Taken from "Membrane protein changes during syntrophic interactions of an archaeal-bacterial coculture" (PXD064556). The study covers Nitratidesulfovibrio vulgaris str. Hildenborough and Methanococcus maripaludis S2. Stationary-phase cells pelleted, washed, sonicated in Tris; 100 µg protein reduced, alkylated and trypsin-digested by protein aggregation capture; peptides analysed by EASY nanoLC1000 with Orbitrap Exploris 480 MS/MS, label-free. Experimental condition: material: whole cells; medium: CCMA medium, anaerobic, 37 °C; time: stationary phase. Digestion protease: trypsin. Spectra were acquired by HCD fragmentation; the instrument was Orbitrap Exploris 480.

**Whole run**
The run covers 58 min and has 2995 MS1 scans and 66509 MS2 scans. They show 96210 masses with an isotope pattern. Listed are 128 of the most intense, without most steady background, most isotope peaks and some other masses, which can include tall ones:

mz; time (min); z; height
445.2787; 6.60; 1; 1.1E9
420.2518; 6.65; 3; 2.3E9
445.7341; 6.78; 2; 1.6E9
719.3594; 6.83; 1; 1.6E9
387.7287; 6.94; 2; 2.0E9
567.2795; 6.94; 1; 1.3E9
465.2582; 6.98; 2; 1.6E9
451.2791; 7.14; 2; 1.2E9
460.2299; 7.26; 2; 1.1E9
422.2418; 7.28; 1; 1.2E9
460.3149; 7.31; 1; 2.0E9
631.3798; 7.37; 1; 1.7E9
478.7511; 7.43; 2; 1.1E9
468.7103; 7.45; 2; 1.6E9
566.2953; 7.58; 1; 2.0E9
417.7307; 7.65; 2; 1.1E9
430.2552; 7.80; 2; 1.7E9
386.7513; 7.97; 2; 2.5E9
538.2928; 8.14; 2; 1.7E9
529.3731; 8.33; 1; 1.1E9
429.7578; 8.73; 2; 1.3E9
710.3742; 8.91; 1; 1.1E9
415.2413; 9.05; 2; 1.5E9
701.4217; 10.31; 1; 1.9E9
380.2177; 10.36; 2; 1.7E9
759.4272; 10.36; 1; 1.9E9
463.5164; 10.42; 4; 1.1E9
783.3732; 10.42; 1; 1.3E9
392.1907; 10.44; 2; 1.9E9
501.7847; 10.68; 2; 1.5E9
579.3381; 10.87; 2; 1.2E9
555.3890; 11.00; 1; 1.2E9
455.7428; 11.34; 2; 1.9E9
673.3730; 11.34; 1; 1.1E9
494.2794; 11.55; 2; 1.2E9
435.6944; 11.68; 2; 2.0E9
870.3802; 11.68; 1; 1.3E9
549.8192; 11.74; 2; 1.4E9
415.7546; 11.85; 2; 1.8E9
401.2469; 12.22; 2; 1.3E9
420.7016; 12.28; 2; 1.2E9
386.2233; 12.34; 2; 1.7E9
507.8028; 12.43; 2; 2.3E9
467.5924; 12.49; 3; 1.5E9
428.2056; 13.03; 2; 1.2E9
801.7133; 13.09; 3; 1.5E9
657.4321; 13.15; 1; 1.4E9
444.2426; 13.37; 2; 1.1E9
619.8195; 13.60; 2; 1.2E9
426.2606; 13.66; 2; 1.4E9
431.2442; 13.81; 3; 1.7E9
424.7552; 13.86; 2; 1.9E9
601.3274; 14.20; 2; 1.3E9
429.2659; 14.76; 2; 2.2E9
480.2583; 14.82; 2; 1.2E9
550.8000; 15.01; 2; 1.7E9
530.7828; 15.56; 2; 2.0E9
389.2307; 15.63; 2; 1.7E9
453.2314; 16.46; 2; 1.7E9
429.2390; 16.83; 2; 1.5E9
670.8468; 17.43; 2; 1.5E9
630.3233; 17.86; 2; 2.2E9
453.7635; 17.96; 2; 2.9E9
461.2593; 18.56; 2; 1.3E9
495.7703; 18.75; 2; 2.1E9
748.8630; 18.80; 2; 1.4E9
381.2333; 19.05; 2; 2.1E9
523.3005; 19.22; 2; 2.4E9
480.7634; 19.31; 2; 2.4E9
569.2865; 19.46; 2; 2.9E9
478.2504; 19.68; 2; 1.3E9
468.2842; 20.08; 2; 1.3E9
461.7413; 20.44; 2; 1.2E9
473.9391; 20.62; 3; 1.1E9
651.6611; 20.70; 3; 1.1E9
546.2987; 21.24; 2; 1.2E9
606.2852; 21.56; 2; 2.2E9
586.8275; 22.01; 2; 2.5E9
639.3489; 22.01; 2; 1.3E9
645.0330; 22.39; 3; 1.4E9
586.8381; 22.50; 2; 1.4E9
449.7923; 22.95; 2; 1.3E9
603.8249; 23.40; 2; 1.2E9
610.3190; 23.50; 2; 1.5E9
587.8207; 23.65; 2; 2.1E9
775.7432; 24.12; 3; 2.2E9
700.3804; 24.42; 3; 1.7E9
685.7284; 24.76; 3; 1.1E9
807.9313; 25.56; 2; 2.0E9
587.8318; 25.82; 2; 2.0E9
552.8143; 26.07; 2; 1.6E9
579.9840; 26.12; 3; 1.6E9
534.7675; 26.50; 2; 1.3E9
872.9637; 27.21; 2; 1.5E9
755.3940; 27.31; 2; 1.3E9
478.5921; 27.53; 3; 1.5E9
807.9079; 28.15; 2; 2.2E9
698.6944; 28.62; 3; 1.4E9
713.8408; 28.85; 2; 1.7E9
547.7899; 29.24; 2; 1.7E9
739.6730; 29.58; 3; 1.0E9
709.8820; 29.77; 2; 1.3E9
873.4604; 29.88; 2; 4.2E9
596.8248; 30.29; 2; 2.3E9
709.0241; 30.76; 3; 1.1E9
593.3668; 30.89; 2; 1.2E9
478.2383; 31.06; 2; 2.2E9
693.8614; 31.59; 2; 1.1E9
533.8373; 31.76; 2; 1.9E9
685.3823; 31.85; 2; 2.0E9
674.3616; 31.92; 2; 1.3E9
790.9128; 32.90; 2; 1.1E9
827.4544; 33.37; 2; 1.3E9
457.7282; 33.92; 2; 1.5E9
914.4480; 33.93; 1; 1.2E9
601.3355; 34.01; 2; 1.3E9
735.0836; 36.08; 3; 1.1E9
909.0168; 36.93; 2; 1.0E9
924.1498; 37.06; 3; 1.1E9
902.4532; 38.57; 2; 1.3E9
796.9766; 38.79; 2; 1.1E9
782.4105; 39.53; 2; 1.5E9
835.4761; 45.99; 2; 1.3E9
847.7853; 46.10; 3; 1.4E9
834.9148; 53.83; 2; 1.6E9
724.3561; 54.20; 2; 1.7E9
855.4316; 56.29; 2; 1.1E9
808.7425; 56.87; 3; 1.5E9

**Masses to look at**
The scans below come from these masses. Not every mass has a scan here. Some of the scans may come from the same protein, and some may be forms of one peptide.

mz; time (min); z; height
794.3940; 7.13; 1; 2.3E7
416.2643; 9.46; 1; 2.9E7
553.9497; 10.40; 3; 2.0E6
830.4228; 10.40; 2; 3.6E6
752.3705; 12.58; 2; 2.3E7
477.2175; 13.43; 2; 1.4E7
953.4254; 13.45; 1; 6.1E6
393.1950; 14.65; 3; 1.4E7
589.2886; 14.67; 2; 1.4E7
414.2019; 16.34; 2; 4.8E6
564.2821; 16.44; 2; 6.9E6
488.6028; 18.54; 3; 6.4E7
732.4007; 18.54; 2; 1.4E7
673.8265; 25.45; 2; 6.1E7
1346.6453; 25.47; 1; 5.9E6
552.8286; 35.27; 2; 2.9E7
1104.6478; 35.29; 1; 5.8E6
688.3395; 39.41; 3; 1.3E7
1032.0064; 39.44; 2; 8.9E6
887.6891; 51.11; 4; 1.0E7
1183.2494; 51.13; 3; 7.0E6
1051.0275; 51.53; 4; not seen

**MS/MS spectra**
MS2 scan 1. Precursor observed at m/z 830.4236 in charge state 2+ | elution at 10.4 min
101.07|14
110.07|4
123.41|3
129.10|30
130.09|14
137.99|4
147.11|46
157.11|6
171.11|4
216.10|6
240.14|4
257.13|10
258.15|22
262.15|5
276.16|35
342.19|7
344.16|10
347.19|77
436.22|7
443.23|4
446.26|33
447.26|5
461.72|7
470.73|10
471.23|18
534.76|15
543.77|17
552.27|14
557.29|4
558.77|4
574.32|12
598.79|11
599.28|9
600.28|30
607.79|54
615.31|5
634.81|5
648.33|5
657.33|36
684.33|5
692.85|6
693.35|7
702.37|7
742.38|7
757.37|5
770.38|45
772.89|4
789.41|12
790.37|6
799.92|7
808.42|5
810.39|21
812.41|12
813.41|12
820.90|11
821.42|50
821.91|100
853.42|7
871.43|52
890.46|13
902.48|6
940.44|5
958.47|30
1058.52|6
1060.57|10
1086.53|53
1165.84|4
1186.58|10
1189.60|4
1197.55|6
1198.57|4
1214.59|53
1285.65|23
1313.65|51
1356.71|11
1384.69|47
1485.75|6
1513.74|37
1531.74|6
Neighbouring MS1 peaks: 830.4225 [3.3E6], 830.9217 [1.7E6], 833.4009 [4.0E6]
First choice: RANEEGLTSQQVAEK
Posterior probability: 0.99
Protein: Cysteine--tRNA ligase (cysS, Q72BQ5, Nitratidesulfovibrio vulgaris)
Matched peaks:
101.07  immonium Q
129.10  y1-H2O
130.09  y1-NH3
147.11  y1
171.11  internal GL
216.10  internal SQ
257.13  internal QQ
258.15  y2-H2O
276.16  y2
342.19  b3
344.16  internal SQQ
347.19  y3
436.22  b8²⁺
443.23  internal SQQV
446.26  y4
470.73  b9-H2O²⁺
471.23  b4
534.76  b10-H2O²⁺
543.77  b10²⁺
557.29  y5-NH3
574.32  y5
598.79  b11-H2O²⁺
599.28  b11-NH3²⁺
600.28  b5
607.79  b11²⁺
657.33  b12²⁺
684.33  b13-NH3²⁺
692.85  b13²⁺
693.35  b13²⁺ iso1
702.37  y6
757.37  b14²⁺
770.38  b7
789.41  y7
821.42  p-H2O²⁺
821.91  p-NH3²⁺
853.42  b8-H2O
871.43  b8
890.46  y8
958.47  b9
1058.52  a10
1060.57  y10
1086.53  b10
1186.58  a11
1189.60  y11
1197.55  b11-NH3
1214.59  b11
1285.65  a12
1313.65  b12
1384.69  b13
1513.74  b14

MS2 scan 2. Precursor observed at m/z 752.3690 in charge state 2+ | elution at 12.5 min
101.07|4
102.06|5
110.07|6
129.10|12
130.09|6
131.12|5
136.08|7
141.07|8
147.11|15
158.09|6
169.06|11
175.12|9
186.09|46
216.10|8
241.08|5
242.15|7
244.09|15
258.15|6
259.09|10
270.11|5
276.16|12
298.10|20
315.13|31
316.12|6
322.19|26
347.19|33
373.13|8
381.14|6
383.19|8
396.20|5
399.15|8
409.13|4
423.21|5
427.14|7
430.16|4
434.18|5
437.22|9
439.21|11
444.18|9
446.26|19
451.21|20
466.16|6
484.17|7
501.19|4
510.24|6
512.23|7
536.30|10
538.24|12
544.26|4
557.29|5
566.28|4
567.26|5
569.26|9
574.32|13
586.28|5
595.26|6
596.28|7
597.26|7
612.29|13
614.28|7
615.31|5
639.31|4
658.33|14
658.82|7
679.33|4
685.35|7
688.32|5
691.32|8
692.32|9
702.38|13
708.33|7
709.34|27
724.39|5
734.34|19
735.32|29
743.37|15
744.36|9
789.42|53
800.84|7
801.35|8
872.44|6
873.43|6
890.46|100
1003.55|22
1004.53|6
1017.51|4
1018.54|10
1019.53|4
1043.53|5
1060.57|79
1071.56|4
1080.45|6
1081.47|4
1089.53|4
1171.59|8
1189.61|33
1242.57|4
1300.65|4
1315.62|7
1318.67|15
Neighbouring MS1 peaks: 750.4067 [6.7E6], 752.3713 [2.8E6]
Relative to scan 1, the neutral mass is about 156.11 Da lighter. Shared peaks include scan 1's y3, y4, y5, y6, y7, y8, y10 and y11. Shifted by that mass: scan 1's b4 to 315.13 (b3 here), b5 to 444.18 (b4 here), b7 to 614.28 (b6 here).
First choice: ANEEGLTSQQVAEK
Posterior probability: 0.99
Protein: Cysteine--tRNA ligase (cysS, Q72BQ5, Nitratidesulfovibrio vulgaris)
Matched peaks:
101.07  immonium Q
102.06  immonium E
129.10  y1-H2O
130.09  y1-NH3
147.11  y1
158.09  a2
169.06  b2-NH3
186.09  b2
216.10  internal SQ
241.08  internal EE-H2O
244.09  internal NE
258.15  y2-H2O
259.09  internal EE
276.16  y2
298.10  b3-NH3
315.13  b3
316.12  internal EEG
347.19  y3
373.13  internal NEE
427.14  b4-NH3
430.16  internal NEEG
437.22  y8-NH3²⁺
444.18  b4
446.26  y4
484.17  b5-NH3
501.19  b5
557.29  y5-NH3
574.32  y5
596.28  b6-H2O
597.26  b6-NH3
614.28  b6
685.35  y6-NH3
702.38  y6
708.33  y13-NH3²⁺
743.37  p-H2O²⁺
789.42  y7
872.44  y8-H2O
873.43  y8-NH3
890.46  y8
1003.55  y9
1060.57  y10
1171.59  y11-H2O
1189.61  y11
1300.65  y12-H2O
1318.67  y12

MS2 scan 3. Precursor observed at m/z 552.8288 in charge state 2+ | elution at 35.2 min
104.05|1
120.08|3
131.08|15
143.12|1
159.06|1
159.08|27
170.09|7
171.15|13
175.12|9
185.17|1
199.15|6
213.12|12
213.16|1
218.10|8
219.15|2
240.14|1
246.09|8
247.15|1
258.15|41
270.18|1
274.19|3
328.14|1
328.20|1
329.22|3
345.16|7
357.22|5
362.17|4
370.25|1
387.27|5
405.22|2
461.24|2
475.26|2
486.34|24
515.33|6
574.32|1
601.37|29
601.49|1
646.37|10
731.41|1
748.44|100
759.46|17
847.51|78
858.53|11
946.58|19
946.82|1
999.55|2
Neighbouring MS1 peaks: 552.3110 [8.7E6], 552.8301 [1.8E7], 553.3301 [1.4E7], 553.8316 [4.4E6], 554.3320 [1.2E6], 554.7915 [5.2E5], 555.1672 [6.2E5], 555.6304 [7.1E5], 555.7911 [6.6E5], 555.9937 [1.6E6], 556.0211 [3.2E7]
First choice: SAVVFDVLVR
Posterior probability: 0.99
Protein: Cysteine--tRNA ligase (cysS, Q72BQ5, Nitratidesulfovibrio vulgaris)
Matched peaks:
120.08  immonium F
131.08  a2
159.08  b2
171.15  internal VV-CO
175.12  y1
185.17  internal VL-CO
199.15  internal VV
213.16  internal VL
219.15  internal VF-CO
240.14  b3-H2O
247.15  internal VF
258.15  b3
270.18  internal AVV
274.19  y2
329.22  a4
357.22  b4
362.17  internal VFD
370.25  y3-NH3
387.27  y3
461.24  internal VVFD
475.26  internal FDVL
486.34  y4
601.37  y5
731.41  y6-NH3
748.44  y6
847.51  y7
946.58  y8
Further peaks fit a co-eluting peptide: NMVIMGLGLR [z=2] - b2 246.09, b3 345.16, y5 515.33, y6 646.37, y7 759.46, y8 858.53

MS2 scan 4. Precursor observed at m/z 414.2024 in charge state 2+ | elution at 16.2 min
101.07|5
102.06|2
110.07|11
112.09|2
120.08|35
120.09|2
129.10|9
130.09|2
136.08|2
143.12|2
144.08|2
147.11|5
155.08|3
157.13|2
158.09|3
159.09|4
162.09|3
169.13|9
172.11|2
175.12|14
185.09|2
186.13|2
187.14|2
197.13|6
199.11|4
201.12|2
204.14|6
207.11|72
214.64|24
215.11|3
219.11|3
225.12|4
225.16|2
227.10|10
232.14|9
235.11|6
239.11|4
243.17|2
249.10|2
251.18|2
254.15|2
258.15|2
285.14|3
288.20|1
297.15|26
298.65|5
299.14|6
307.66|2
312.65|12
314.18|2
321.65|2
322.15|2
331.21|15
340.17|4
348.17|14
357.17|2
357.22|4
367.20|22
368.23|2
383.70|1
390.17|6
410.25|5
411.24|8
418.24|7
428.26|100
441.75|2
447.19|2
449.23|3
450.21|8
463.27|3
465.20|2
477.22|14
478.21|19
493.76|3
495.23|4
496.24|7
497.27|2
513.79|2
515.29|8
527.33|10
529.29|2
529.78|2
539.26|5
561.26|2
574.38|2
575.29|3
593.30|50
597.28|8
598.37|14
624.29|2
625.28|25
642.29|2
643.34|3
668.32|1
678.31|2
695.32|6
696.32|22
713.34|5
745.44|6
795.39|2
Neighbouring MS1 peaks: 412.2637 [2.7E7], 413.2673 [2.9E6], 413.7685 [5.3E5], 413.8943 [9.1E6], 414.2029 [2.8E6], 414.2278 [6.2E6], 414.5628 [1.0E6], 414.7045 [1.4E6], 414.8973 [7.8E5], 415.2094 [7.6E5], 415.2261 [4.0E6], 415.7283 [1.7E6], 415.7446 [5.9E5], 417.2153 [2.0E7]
First choice: SFPEYGK
Posterior probability: 0.99
Protein: Cysteine--tRNA ligase (cysS, Q72BQ5, Nitratidesulfovibrio vulgaris)
Matched peaks:
102.06  immonium E
120.08  immonium F
129.10  y1-H2O
130.09  y1-NH3
136.08  immonium Y
147.11  y1
186.13  y2-H2O
204.14  y2
207.11  a2
235.11  b2
297.15  y5²⁺
367.20  y3
390.17  internal PEY
447.19  internal PEYG
496.24  y4
575.29  y5-H2O
593.30  y5
Further peaks fit a co-eluting peptide: QTQHFAVPVGR [z=3] - y1 175.12, y2 232.14, y3 331.21, y4 428.26, b4 495.23, y5 527.33, y6 598.37, b6 713.34, y7 745.44

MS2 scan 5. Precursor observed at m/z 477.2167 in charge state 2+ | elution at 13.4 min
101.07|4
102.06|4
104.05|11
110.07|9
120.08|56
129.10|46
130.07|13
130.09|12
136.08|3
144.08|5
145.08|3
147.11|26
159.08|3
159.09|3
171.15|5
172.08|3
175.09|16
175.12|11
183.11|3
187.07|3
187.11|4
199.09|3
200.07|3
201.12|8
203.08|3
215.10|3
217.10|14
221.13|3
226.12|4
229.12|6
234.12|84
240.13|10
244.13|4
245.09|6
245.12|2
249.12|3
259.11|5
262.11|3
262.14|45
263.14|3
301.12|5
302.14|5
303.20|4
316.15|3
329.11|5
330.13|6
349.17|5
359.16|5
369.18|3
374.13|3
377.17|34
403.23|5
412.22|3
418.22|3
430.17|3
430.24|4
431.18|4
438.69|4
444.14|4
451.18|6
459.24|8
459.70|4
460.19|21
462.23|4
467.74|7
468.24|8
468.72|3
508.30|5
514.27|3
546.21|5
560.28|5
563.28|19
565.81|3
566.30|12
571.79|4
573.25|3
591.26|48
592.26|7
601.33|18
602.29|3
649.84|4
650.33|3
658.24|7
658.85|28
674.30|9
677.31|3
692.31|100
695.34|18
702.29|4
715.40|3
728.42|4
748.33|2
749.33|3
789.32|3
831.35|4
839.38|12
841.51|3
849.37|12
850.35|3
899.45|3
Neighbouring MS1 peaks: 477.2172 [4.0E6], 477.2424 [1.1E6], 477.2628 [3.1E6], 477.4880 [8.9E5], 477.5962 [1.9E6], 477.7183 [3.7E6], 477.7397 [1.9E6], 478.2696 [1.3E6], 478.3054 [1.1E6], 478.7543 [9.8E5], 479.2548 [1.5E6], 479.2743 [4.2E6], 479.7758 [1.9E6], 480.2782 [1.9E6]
First choice: NFTDVDDK
Posterior probability: 0.99
Protein: Cysteine--tRNA ligase (cysS, Q72BQ5, Nitratidesulfovibrio vulgaris)
Matched peaks:
120.08  immonium F
129.10  y1-H2O
130.09  y1-NH3
147.11  y1
187.11  internal DV-CO
215.10  internal DV
221.13  internal FT-CO
234.12  a2
244.13  y2-H2O
245.12  y2-NH3
249.12  internal FT
262.14  y2
316.15  internal TDV
359.16  y3-H2O
377.17  y3
431.18  internal TDVD
460.19  b4-H2O
573.25  y5-H2O
591.26  y5
674.30  y6-H2O
692.31  y6
839.38  y7

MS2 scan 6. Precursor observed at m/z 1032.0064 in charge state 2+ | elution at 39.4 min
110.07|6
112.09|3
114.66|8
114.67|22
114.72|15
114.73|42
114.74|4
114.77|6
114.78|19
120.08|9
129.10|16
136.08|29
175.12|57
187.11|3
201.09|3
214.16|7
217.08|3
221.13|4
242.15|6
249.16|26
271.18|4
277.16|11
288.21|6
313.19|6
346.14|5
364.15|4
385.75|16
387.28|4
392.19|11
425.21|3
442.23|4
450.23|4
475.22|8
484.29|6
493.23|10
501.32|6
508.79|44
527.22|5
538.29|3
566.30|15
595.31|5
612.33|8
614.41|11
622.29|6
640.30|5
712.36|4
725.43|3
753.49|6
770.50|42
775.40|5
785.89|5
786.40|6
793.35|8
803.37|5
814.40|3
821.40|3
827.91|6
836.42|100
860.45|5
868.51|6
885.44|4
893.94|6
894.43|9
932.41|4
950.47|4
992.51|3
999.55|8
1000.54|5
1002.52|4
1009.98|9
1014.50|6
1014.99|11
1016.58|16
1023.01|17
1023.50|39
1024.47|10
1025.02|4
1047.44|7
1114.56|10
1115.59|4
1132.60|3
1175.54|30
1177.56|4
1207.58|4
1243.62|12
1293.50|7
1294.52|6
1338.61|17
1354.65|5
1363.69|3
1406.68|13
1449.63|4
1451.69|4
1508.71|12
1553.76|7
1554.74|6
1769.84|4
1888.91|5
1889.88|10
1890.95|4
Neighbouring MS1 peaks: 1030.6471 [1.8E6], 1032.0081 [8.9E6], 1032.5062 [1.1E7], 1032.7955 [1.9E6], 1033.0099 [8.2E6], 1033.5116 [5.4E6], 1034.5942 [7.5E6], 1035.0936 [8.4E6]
First choice: YIDTFYEDMDRLNVLR
Posterior probability: 0.99
Protein: Cysteine--tRNA ligase (cysS, Q72BQ5, Nitratidesulfovibrio vulgaris)
Matched peaks:
112.09  immonium R-NH3
120.08  immonium F
136.08  immonium Y
175.12  y1
217.08  internal DT
249.16  a2
271.18  y2-NH3
277.16  b2
288.21  y2
346.14  internal DTF-H2O
364.15  internal DTF
387.28  y3
392.19  b3
475.22  b4-H2O
484.29  y4-NH3
493.23  b4
501.32  y4
508.79  y8²⁺
527.22  internal DTFY
566.30  y9²⁺
614.41  y5
622.29  b5-H2O
640.30  b5
712.36  y11²⁺
753.49  y6-NH3
770.50  y6
785.89  y12²⁺
786.40  y12²⁺ iso1
803.37  b6
827.91  y13-NH3²⁺
836.42  y13²⁺
868.51  y7-NH3
893.94  y14²⁺
932.41  b7
950.47  y15²⁺
999.55  y8-NH3
1016.58  y8
1023.01  p-H2O²⁺
1023.50  p-NH3²⁺
1047.44  b8
1114.56  y9-NH3
1243.62  y10-NH3
1293.50  b10
1406.68  y11-NH3
1449.63  b11
1553.76  y12-NH3
1769.84  y14-NH3
1888.91  b15

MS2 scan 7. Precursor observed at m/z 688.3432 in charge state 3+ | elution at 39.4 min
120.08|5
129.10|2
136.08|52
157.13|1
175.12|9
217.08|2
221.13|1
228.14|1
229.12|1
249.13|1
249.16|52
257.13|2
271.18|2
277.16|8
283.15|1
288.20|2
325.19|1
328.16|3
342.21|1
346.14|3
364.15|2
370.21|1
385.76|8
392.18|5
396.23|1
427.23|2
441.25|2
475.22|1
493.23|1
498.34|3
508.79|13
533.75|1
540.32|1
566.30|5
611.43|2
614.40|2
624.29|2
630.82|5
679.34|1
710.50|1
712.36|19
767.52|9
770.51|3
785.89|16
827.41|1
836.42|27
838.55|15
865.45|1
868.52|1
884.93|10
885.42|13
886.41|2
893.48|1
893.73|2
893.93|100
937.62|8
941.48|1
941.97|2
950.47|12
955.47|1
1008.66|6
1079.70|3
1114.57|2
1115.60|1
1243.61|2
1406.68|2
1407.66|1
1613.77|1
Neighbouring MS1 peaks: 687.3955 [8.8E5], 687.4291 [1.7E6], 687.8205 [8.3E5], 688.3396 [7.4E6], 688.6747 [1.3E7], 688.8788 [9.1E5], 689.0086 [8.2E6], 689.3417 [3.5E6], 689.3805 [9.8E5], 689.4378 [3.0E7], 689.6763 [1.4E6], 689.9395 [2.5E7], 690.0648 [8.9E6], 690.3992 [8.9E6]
Same neutral mass as scan 6, in a different charge state and at about the same time. The peaks in common include scan 6's y6, y8²⁺, y9²⁺, y11²⁺, y12²⁺, y13²⁺, y14²⁺ and y15²⁺.
First choice: YIDTFYEDMDRLNVLR
Posterior probability: 0.99
Protein: Cysteine--tRNA ligase (cysS, Q72BQ5, Nitratidesulfovibrio vulgaris)
Matched peaks:
120.08  immonium F
136.08  immonium Y
175.12  y1
217.08  internal DT
228.14  internal LN
229.12  internal ID
249.16  a2
271.18  y2-NH3
277.16  b2
288.20  y2
346.14  internal DTF-H2O
364.15  internal DTF
385.76  y6²⁺
392.18  b3
475.22  b4-H2O
493.23  b4
508.79  y8²⁺
566.30  y9²⁺
614.40  y5
630.82  y10²⁺
712.36  y11²⁺
770.51  y6
785.89  y12²⁺
827.41  y13-H2O²⁺
836.42  y13²⁺
884.93  y14-H2O²⁺
885.42  y14-NH3²⁺
893.93  y14²⁺
950.47  y15²⁺
1114.57  y9-NH3
1243.61  y10-NH3
1406.68  y11-NH3

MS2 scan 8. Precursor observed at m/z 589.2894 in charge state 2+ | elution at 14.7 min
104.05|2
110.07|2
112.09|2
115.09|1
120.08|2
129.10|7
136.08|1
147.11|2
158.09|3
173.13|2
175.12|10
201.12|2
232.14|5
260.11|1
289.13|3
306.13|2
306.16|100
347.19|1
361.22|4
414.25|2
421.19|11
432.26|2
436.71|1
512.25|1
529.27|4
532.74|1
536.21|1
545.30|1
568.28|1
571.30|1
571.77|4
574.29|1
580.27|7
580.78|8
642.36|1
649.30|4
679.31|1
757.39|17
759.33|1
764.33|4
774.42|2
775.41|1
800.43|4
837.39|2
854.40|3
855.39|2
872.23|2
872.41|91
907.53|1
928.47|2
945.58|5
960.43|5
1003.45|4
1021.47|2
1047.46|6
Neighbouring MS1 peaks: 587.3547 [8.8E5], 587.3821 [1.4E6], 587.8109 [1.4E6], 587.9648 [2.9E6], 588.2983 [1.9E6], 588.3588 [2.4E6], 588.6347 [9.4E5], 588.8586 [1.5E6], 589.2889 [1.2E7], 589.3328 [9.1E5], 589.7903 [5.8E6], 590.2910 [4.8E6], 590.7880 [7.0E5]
First choice: LSGRDIDDMR
Posterior probability: 0.99
Protein: Cysteine--tRNA ligase (cysS, Q72BQ5, Nitratidesulfovibrio vulgaris)
Matched peaks:
104.05  immonium M
112.09  immonium R-NH3
158.09  y1-NH3
173.13  a2
175.12  y1
201.12  b2
289.13  y2-NH3
306.16  y2
414.25  b4
421.19  y3
436.71  b8²⁺
512.25  b5-NH3
529.27  b5
532.74  y9²⁺
536.21  y4
580.78  p-NH3²⁺
642.36  b6
649.30  y5
757.39  b7
764.33  y6
854.40  b8-H2O
855.39  b8-NH3
872.41  b8
960.43  y8-NH3
1003.45  b9
1047.46  y9-NH3

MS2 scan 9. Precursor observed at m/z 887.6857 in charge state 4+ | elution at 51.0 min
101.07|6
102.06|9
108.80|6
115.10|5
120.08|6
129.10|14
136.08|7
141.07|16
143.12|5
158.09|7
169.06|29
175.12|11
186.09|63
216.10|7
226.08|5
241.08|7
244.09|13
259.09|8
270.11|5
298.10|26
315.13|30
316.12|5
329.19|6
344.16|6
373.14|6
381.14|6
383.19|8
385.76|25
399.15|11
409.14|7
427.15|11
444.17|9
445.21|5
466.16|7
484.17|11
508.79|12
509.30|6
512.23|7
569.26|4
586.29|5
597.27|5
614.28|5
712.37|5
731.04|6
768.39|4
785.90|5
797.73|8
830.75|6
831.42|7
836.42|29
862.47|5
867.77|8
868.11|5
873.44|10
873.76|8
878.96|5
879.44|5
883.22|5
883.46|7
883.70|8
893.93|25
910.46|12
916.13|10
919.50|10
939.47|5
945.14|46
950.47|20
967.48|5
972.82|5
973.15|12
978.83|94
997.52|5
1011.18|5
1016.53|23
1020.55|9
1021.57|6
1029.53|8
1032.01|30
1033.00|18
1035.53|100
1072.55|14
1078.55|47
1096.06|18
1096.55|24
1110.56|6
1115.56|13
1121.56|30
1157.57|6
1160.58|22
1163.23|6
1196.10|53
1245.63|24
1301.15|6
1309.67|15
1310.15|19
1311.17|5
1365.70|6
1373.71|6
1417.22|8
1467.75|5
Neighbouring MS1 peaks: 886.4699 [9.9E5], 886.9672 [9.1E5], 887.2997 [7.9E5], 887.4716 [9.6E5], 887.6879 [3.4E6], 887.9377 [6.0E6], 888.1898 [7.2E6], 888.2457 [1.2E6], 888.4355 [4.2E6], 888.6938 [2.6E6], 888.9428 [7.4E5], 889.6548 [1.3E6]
Against scan 7, the neutral mass is about 1484.71 Da heavier. Recurring here: scan 7's y1, y6²⁺, y8²⁺, y11²⁺, y12²⁺, y13²⁺, y14²⁺ and y15²⁺.
First choice: ANEEGLTSQQVAEKYIDTFYEDMDRLNVLR
Posterior probability: 0.99
Protein: Cysteine--tRNA ligase (cysS, Q72BQ5, Nitratidesulfovibrio vulgaris)
Matched peaks:
101.07  immonium Q
102.06  immonium E
120.08  immonium F
136.08  immonium Y
158.09  a2
169.06  b2-NH3
175.12  y1
186.09  b2
216.10  internal SQ
226.08  internal NE-H2O
241.08  internal EE-H2O
244.09  internal NE
259.09  internal EE
298.10  b3-NH3
315.13  b3
344.16  internal SQQ
373.14  internal NEE
385.76  y6²⁺
427.15  b4-NH3
444.17  b4
445.21  internal TSQQ
484.17  b5-NH3
508.79  y8²⁺
586.29  a6
597.27  b6-NH3
614.28  b6
712.37  y11²⁺
731.04  y17³⁺
785.90  y12²⁺
797.73  y19³⁺
830.75  y20³⁺
836.42  y13²⁺
873.44  y21³⁺
893.93  y14²⁺
916.13  y22³⁺
945.14  y23³⁺
950.47  y15²⁺
978.83  y24³⁺
1016.53  y25³⁺
1032.01  y16²⁺
1035.53  y26³⁺
1078.55  y27³⁺
1096.06  y17²⁺
1121.56  y28³⁺
1157.57  b11
1160.58  y18²⁺
1196.10  y19²⁺
1245.63  y20²⁺
1301.15  y21-NH3²⁺
1309.67  y21²⁺
1373.71  y22²⁺
1417.22  y23²⁺
1467.75  y24²⁺

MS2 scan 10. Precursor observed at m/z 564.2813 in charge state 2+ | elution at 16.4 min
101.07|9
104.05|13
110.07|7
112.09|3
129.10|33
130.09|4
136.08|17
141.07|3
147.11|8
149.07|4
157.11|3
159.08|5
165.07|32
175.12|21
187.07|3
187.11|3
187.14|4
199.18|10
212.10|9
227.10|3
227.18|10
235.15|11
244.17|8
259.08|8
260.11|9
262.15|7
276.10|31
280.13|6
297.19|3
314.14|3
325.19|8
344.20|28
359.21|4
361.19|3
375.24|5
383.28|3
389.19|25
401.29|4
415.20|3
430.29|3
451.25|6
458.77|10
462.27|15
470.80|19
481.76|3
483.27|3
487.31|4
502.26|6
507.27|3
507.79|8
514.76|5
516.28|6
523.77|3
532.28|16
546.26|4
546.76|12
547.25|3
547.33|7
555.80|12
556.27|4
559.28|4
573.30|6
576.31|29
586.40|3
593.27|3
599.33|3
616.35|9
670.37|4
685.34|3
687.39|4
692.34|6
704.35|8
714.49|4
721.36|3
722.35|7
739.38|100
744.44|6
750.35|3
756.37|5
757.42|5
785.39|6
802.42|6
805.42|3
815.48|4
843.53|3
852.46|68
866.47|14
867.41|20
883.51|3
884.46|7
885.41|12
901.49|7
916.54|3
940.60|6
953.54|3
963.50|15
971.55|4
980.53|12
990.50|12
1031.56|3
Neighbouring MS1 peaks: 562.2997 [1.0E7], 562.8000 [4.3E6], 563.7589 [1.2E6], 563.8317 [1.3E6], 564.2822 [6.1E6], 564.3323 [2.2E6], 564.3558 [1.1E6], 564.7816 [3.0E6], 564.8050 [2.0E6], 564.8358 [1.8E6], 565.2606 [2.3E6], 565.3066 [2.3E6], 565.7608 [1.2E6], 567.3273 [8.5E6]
First choice: M(+15.99)QIYNSLSR
Posterior probability: 0.99
Protein: Cysteine--tRNA ligase (cysS, Q72BQ5, Nitratidesulfovibrio vulgaris)
Matched peaks:
101.07  immonium Q
104.05  immonium M
112.09  immonium R-NH3
136.08  immonium Y
157.11  y1-H2O
175.12  y1
212.10  b2-CH4SO
259.08  b2-NH3
262.15  y2
276.10  b2
325.19  b3-CH4SO
361.19  a3
375.24  y3
389.19  b3
462.27  y4
481.76  y8-H2O²⁺
532.28  p-CH4SO²⁺
576.31  y5
721.36  y6-H2O
722.35  y6-NH3
739.38  y6
852.46  y7
963.50  y8-NH3
980.53  y8

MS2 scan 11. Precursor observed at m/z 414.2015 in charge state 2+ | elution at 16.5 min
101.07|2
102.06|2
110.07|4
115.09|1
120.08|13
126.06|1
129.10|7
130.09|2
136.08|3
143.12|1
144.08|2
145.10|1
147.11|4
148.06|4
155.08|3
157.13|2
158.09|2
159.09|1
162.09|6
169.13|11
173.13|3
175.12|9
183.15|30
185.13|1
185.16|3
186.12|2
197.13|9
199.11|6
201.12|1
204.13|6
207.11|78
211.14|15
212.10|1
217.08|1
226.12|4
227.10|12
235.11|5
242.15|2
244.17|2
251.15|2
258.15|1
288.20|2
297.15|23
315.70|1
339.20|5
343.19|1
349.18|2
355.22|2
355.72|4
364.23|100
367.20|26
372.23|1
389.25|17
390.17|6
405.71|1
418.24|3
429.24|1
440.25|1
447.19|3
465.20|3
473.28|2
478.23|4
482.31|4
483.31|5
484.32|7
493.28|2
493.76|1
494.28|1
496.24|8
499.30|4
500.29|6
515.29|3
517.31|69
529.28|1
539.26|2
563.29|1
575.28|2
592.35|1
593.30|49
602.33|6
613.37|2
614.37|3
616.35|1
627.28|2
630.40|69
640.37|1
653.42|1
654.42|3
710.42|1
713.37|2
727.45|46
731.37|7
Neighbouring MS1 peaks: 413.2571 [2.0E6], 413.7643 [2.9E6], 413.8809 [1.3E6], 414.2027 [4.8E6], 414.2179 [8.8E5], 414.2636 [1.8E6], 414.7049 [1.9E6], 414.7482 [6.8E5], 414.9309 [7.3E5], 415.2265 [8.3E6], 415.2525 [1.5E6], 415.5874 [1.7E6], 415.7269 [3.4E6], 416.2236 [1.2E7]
Same precursor as scan 4 and at about the same time. The peaks in common include that scan's y1, y2, y3, y4, y5 and y5²⁺.
First choice: SFPEYGK
Posterior probability: 0.99
Protein: Cysteine--tRNA ligase (cysS, Q72BQ5, Nitratidesulfovibrio vulgaris)
Matched peaks:
102.06  immonium E
120.08  immonium F
129.10  y1-H2O
130.09  y1-NH3
136.08  immonium Y
147.11  y1
186.12  y2-H2O
204.13  y2
207.11  a2
297.15  y5²⁺
367.20  y3
390.17  internal PEY
447.19  internal PEYG
478.23  y4-H2O
496.24  y4
575.28  y5-H2O
593.30  y5
Further peaks fit a co-eluting peptide: VPLQTLR [z=2] - y1 175.12, b2 197.13, y2 288.20, y3 389.25, y4 517.31, y5 630.40, y6 727.45

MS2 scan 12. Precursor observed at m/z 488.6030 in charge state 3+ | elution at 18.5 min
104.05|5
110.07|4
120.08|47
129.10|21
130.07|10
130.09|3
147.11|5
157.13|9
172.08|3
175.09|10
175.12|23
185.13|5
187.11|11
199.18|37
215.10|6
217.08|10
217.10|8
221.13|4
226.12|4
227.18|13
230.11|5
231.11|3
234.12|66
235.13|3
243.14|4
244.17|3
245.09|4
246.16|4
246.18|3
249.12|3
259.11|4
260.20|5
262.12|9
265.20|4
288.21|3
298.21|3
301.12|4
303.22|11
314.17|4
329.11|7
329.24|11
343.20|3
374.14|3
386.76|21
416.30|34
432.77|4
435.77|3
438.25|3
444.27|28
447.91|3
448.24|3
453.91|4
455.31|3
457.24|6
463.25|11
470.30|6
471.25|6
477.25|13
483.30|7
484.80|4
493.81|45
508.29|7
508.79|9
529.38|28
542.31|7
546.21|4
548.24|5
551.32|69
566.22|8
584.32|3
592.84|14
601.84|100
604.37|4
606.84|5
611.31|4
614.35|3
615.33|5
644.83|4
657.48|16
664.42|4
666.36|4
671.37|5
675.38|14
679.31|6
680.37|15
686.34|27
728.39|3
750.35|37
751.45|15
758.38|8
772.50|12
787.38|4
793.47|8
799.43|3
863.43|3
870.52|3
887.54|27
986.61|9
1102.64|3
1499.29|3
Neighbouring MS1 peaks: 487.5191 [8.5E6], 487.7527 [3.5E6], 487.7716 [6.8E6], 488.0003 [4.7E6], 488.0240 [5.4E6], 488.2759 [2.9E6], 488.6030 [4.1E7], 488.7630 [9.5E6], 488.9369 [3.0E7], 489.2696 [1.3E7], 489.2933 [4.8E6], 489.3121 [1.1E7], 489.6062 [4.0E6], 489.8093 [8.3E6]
Compared with scan 5, the neutral mass is about 510.37 Da heavier. Moved by the same mass: that scan's y1 to 657.48 (y5 here), y2 to 772.50 (y6 here), y3 to 887.54 (y7 here).
First choice: NFTDVDDKIIKR
Posterior probability: 0.99
Protein: Cysteine--tRNA ligase (cysS, Q72BQ5, Nitratidesulfovibrio vulgaris)
Matched peaks:
120.08  immonium F
175.12  y1
187.11  internal DV-CO
199.18  internal II-CO
215.10  internal DV
217.08  internal TD
221.13  internal FT-CO
227.18  internal II
231.11  internal FT-H2O
234.12  a2
245.09  b2-NH3
249.12  internal FT
262.12  b2
265.20  y4²⁺
303.22  y2
329.24  y5²⁺
386.76  y6²⁺
416.30  y3
444.27  y7²⁺
470.30  internal DKII
484.80  y8-H2O²⁺
493.81  y8²⁺
529.38  y4
542.31  y9-H2O²⁺
551.32  y9²⁺
592.84  y10-H2O²⁺
601.84  y10²⁺
657.48  y5
675.38  y11²⁺
772.50  y6
887.54  y7
986.61  y8

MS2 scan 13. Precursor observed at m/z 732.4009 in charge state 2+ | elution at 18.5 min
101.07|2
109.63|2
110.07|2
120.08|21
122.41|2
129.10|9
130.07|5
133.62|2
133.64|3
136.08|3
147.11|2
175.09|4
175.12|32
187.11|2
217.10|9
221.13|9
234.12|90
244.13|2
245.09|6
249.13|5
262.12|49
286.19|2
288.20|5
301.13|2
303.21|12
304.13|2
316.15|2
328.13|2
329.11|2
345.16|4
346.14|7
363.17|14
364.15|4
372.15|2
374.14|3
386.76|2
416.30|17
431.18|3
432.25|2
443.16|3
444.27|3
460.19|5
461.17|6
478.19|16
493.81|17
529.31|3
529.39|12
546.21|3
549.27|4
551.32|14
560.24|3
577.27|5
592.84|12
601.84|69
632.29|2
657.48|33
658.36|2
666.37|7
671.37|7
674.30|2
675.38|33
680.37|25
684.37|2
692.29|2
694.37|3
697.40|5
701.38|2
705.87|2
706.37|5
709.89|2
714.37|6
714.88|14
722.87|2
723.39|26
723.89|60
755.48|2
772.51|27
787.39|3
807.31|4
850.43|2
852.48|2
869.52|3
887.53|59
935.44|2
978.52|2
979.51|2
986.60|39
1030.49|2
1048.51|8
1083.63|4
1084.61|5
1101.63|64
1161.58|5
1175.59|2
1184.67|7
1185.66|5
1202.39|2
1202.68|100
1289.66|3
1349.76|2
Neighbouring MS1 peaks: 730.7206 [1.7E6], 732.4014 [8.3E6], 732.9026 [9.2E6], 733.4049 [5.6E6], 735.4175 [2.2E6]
Same neutral mass as scan 12, at another charge and at about the same time. Recurring here: scan 12's y6²⁺, y7, y7²⁺, y8, y8²⁺, y9²⁺, y10²⁺ and y11²⁺.
First choice: NFTDVDDKIIKR
Posterior probability: 0.99
Protein: Cysteine--tRNA ligase (cysS, Q72BQ5, Nitratidesulfovibrio vulgaris)
Matched peaks:
120.08  immonium F
175.12  y1
221.13  internal FT-CO
234.12  a2
244.13  internal DK
245.09  b2-NH3
249.13  internal FT
262.12  b2
286.19  y2-NH3
303.21  y2
345.16  b3-H2O
346.14  b3-NH3
363.17  b3
364.15  internal FTD
386.76  y6²⁺
416.30  y3
431.18  internal TDVD
444.27  y7²⁺
460.19  b4-H2O
461.17  b4-NH3
478.19  b4
493.81  y8²⁺
529.39  y4
549.27  a5
551.32  y9²⁺
560.24  b5-NH3
577.27  b5
592.84  y10-H2O²⁺
601.84  y10²⁺
657.48  y5
666.37  y11-H2O²⁺
675.38  y11²⁺
692.29  b6
723.39  p-H2O²⁺
723.89  p-NH3²⁺
755.48  y6-NH3
772.51  y6
807.31  b7
869.52  y7-H2O
887.53  y7
986.60  y8
1030.49  b9-H2O
1048.51  b9
1083.63  y9-H2O
1084.61  y9-NH3
1101.63  y9
1161.58  b10
1184.67  y10-H2O
1185.66  y10-NH3
1202.68  y10
1349.76  y11

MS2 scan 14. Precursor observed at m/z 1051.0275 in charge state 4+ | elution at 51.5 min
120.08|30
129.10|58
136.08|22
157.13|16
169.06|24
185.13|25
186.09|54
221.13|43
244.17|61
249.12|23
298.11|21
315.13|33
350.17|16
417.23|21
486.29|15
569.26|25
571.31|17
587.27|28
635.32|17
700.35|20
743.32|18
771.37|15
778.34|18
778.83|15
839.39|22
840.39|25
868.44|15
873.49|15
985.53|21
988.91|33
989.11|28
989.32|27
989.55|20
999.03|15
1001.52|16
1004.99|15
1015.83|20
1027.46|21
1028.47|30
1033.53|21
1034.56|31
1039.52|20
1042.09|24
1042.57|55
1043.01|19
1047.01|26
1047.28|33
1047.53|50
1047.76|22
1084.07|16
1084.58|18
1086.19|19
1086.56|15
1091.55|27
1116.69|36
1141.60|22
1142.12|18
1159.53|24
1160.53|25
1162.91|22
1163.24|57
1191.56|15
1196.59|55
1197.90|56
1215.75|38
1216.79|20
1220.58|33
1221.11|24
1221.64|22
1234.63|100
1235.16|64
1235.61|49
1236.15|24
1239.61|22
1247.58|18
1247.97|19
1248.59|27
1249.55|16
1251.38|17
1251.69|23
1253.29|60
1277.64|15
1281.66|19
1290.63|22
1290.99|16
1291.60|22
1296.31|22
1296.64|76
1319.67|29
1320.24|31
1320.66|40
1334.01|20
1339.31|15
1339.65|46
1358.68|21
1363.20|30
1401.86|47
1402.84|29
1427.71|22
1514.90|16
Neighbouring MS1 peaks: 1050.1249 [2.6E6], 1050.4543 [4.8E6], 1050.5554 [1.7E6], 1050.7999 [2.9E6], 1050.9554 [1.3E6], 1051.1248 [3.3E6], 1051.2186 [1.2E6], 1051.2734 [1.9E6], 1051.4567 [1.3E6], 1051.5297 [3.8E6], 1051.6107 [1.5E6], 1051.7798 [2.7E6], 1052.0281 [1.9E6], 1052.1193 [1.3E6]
Compared with scan 9, the neutral mass is about 653.37 Da heavier. Shared peaks include scan 9's b2 and b3. Shifted by that mass, divided by the ion's charge: that scan's y16²⁺ to 1358.68 (y22²⁺ here), y23³⁺ to 1162.91 (y29³⁺ here).
First choice: ANEEGLTSQQVAEKYIDTFYEDMDRLNVLRADIEPK
Posterior probability: 0.90
Protein: Cysteine--tRNA ligase (cysS, Q72BQ5, Nitratidesulfovibrio vulgaris)
Matched peaks:
120.08  immonium F
129.10  y1-H2O
136.08  immonium Y
169.06  b2-NH3
186.09  b2
244.17  y2
298.11  b3-NH3
315.13  b3
486.29  y4
1162.91  y29³⁺
1163.24  y29³⁺ iso1
1196.59  y30³⁺
1220.58  y20²⁺
1253.29  y32³⁺
1296.31  y33³⁺
1296.64  y33³⁺ iso1
1339.31  y34³⁺
1339.65  y34³⁺ iso1
1358.68  y22²⁺

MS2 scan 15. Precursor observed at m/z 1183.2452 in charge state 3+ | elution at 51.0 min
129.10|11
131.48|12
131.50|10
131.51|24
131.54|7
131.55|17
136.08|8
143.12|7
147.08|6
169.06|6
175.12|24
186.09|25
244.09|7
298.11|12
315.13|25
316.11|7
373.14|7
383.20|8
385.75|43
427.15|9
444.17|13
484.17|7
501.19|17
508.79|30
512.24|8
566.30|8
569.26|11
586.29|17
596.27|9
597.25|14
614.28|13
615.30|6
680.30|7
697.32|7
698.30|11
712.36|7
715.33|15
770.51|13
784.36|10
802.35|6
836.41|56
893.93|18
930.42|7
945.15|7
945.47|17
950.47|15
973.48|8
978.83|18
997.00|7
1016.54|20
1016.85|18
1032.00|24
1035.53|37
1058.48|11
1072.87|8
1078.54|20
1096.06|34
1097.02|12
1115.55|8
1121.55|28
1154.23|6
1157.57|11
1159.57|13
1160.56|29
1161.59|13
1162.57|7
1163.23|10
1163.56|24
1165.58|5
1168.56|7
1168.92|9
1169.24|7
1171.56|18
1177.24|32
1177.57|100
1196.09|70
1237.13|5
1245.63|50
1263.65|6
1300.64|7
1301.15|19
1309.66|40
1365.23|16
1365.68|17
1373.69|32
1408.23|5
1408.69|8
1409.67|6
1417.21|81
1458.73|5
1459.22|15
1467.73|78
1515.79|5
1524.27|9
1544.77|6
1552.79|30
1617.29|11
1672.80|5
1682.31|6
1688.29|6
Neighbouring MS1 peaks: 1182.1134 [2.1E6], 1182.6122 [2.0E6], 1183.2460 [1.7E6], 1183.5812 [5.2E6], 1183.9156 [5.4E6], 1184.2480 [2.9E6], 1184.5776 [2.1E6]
The same neutral mass as scan 9, in a different charge state and at about the same time. Recurring here: that scan's y19²⁺, y20²⁺, y21²⁺, y22²⁺, y23²⁺, y24²⁺, y27³⁺ and y28³⁺.
First choice: ANEEGLTSQQVAEKYIDTFYEDMDRLNVLR
Posterior probability: 0.99
Protein: Cysteine--tRNA ligase (cysS, Q72BQ5, Nitratidesulfovibrio vulgaris)
Matched peaks:
136.08  immonium Y
169.06  b2-NH3
175.12  y1
186.09  b2
244.09  internal NE
298.11  b3-NH3
315.13  b3
316.11  internal EEG
373.14  internal NEE
385.75  y6²⁺
427.15  b4-NH3
444.17  b4
484.17  b5-NH3
501.19  b5
508.79  y8²⁺
566.30  y9²⁺
586.29  a6
596.27  b6-H2O
597.25  b6-NH3
614.28  b6
697.32  b7-H2O
698.30  b7-NH3
712.36  y11²⁺
715.33  b7
770.51  y6
784.36  b8-H2O
802.35  b8
836.41  y13²⁺
893.93  y14²⁺
930.42  b9
950.47  y15²⁺
1032.00  y16²⁺
1058.48  b10
1078.54  y27³⁺
1096.06  y17²⁺
1121.55  y28³⁺
1159.57  y29³⁺
1160.56  y18²⁺
1177.24  p-H2O³⁺
1177.57  p-NH3³⁺
1196.09  y19²⁺
1237.13  y20-NH3²⁺
1245.63  y20²⁺
1300.64  y21-H2O²⁺
1301.15  y21-NH3²⁺
1309.66  y21²⁺
1373.69  y22²⁺
1408.69  y23-NH3²⁺
1417.21  y23²⁺
1458.73  y24-H2O²⁺
1459.22  y24-NH3²⁺
1467.73  y24²⁺
1524.27  y25²⁺
1552.79  y26²⁺
1617.29  y27²⁺
1672.80  y28-H2O²⁺

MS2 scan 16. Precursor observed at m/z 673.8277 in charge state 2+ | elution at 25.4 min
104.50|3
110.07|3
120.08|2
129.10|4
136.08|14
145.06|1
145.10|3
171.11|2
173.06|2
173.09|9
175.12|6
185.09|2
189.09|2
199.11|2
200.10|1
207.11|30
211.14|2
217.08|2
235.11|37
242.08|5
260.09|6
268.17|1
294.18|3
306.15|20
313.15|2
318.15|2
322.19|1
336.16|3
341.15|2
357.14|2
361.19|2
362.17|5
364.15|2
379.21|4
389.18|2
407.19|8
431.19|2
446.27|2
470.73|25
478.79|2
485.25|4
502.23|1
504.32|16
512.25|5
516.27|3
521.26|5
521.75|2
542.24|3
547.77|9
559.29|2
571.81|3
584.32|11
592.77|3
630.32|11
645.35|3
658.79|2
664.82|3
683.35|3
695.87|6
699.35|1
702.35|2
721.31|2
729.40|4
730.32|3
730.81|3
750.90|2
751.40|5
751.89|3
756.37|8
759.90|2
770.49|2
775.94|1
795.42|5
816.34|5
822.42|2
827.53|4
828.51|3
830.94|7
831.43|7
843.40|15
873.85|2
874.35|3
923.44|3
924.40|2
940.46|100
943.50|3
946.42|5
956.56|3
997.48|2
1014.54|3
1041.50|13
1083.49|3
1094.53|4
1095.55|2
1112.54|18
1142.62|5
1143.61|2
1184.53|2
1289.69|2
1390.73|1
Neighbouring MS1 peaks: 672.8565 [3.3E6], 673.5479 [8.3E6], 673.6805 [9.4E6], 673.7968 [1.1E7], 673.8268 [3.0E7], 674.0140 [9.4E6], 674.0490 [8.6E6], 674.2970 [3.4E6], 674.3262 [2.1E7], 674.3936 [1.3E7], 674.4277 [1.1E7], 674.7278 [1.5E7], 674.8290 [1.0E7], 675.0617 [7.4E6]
First choice: AYATPSGDVYFR
Posterior probability: 0.99
Protein: Cysteine--tRNA ligase (cysS, Q72BQ5, Nitratidesulfovibrio vulgaris)
Matched peaks:
120.08  immonium F
136.08  immonium Y
145.06  internal SG
145.10  internal AT-CO
171.11  internal TP-CO
173.06  internal GD
173.09  internal AT
175.12  y1
185.09  internal PS
199.11  internal TP
207.11  a2
235.11  b2
242.08  internal SGD-H2O
260.09  internal SGD
306.15  b3
318.15  internal YAT-H2O
322.19  y2
336.16  internal YAT
357.14  internal PSGD
389.18  b4-H2O
407.19  b4
470.73  y8²⁺
485.25  y3
512.25  y9-H2O²⁺
521.26  y9²⁺
547.77  y10-H2O²⁺
584.32  y4
664.82  p-H2O²⁺
699.35  y5
756.37  y6
843.40  y7
923.44  y8-NH3
940.46  y8
1041.50  y9
1094.53  y10-H2O
1112.54  y10
Further peaks fit a co-eluting peptide: KPAFDAVDTDGDGSMTHDEWHGFR [z=4] - y3 379.21, y4 516.27, b5 559.29, b6 630.32, y5 702.35, b7 729.40, y7 946.42, y8 1083.49, y9 1184.53

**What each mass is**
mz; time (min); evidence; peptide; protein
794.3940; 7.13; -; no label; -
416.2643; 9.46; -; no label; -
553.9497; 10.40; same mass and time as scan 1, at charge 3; RANEEGLTSQQVAEK; cysS
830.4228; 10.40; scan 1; RANEEGLTSQQVAEK; cysS
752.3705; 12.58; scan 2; ANEEGLTSQQVAEK; cysS
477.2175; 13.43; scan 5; NFTDVDDK; cysS
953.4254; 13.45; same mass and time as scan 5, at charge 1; NFTDVDDK; cysS
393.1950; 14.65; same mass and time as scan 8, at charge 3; LSGRDIDDMR; cysS
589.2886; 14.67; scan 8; LSGRDIDDMR; cysS
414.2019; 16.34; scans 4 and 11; SFPEYGK; cysS
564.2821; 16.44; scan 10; M(+15.99)QIYNSLSR; cysS
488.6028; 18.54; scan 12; NFTDVDDKIIKR; cysS
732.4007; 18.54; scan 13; NFTDVDDKIIKR; cysS
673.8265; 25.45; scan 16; AYATPSGDVYFR; cysS
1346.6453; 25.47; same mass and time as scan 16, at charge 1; AYATPSGDVYFR; cysS
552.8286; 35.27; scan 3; SAVVFDVLVR; cysS
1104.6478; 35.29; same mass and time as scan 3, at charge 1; SAVVFDVLVR; cysS
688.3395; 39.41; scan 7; YIDTFYEDMDRLNVLR; cysS
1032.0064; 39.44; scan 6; YIDTFYEDMDRLNVLR; cysS
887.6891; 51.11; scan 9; ANEEGLTSQQVAEKYIDTFYEDMDRLNVLR; cysS
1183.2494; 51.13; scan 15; ANEEGLTSQQVAEKYIDTFYEDMDRLNVLR; cysS
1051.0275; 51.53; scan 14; ANEEGLTSQQVAEKYIDTFYEDMDRLNVLRADIEPK; cysS

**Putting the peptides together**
- Scans 1, 2, 3, 4, 5, 6, 7, 8, 9, 10, 11, 12, 13, 14, 15 and 16: 12 peptides of Cysteine--tRNA ligase (cysS, Q72BQ5, Nitratidesulfovibrio vulgaris). These scans cover residues 1-9, 42-51, 65-112, 133-144 and 147-163 of its 485 residues.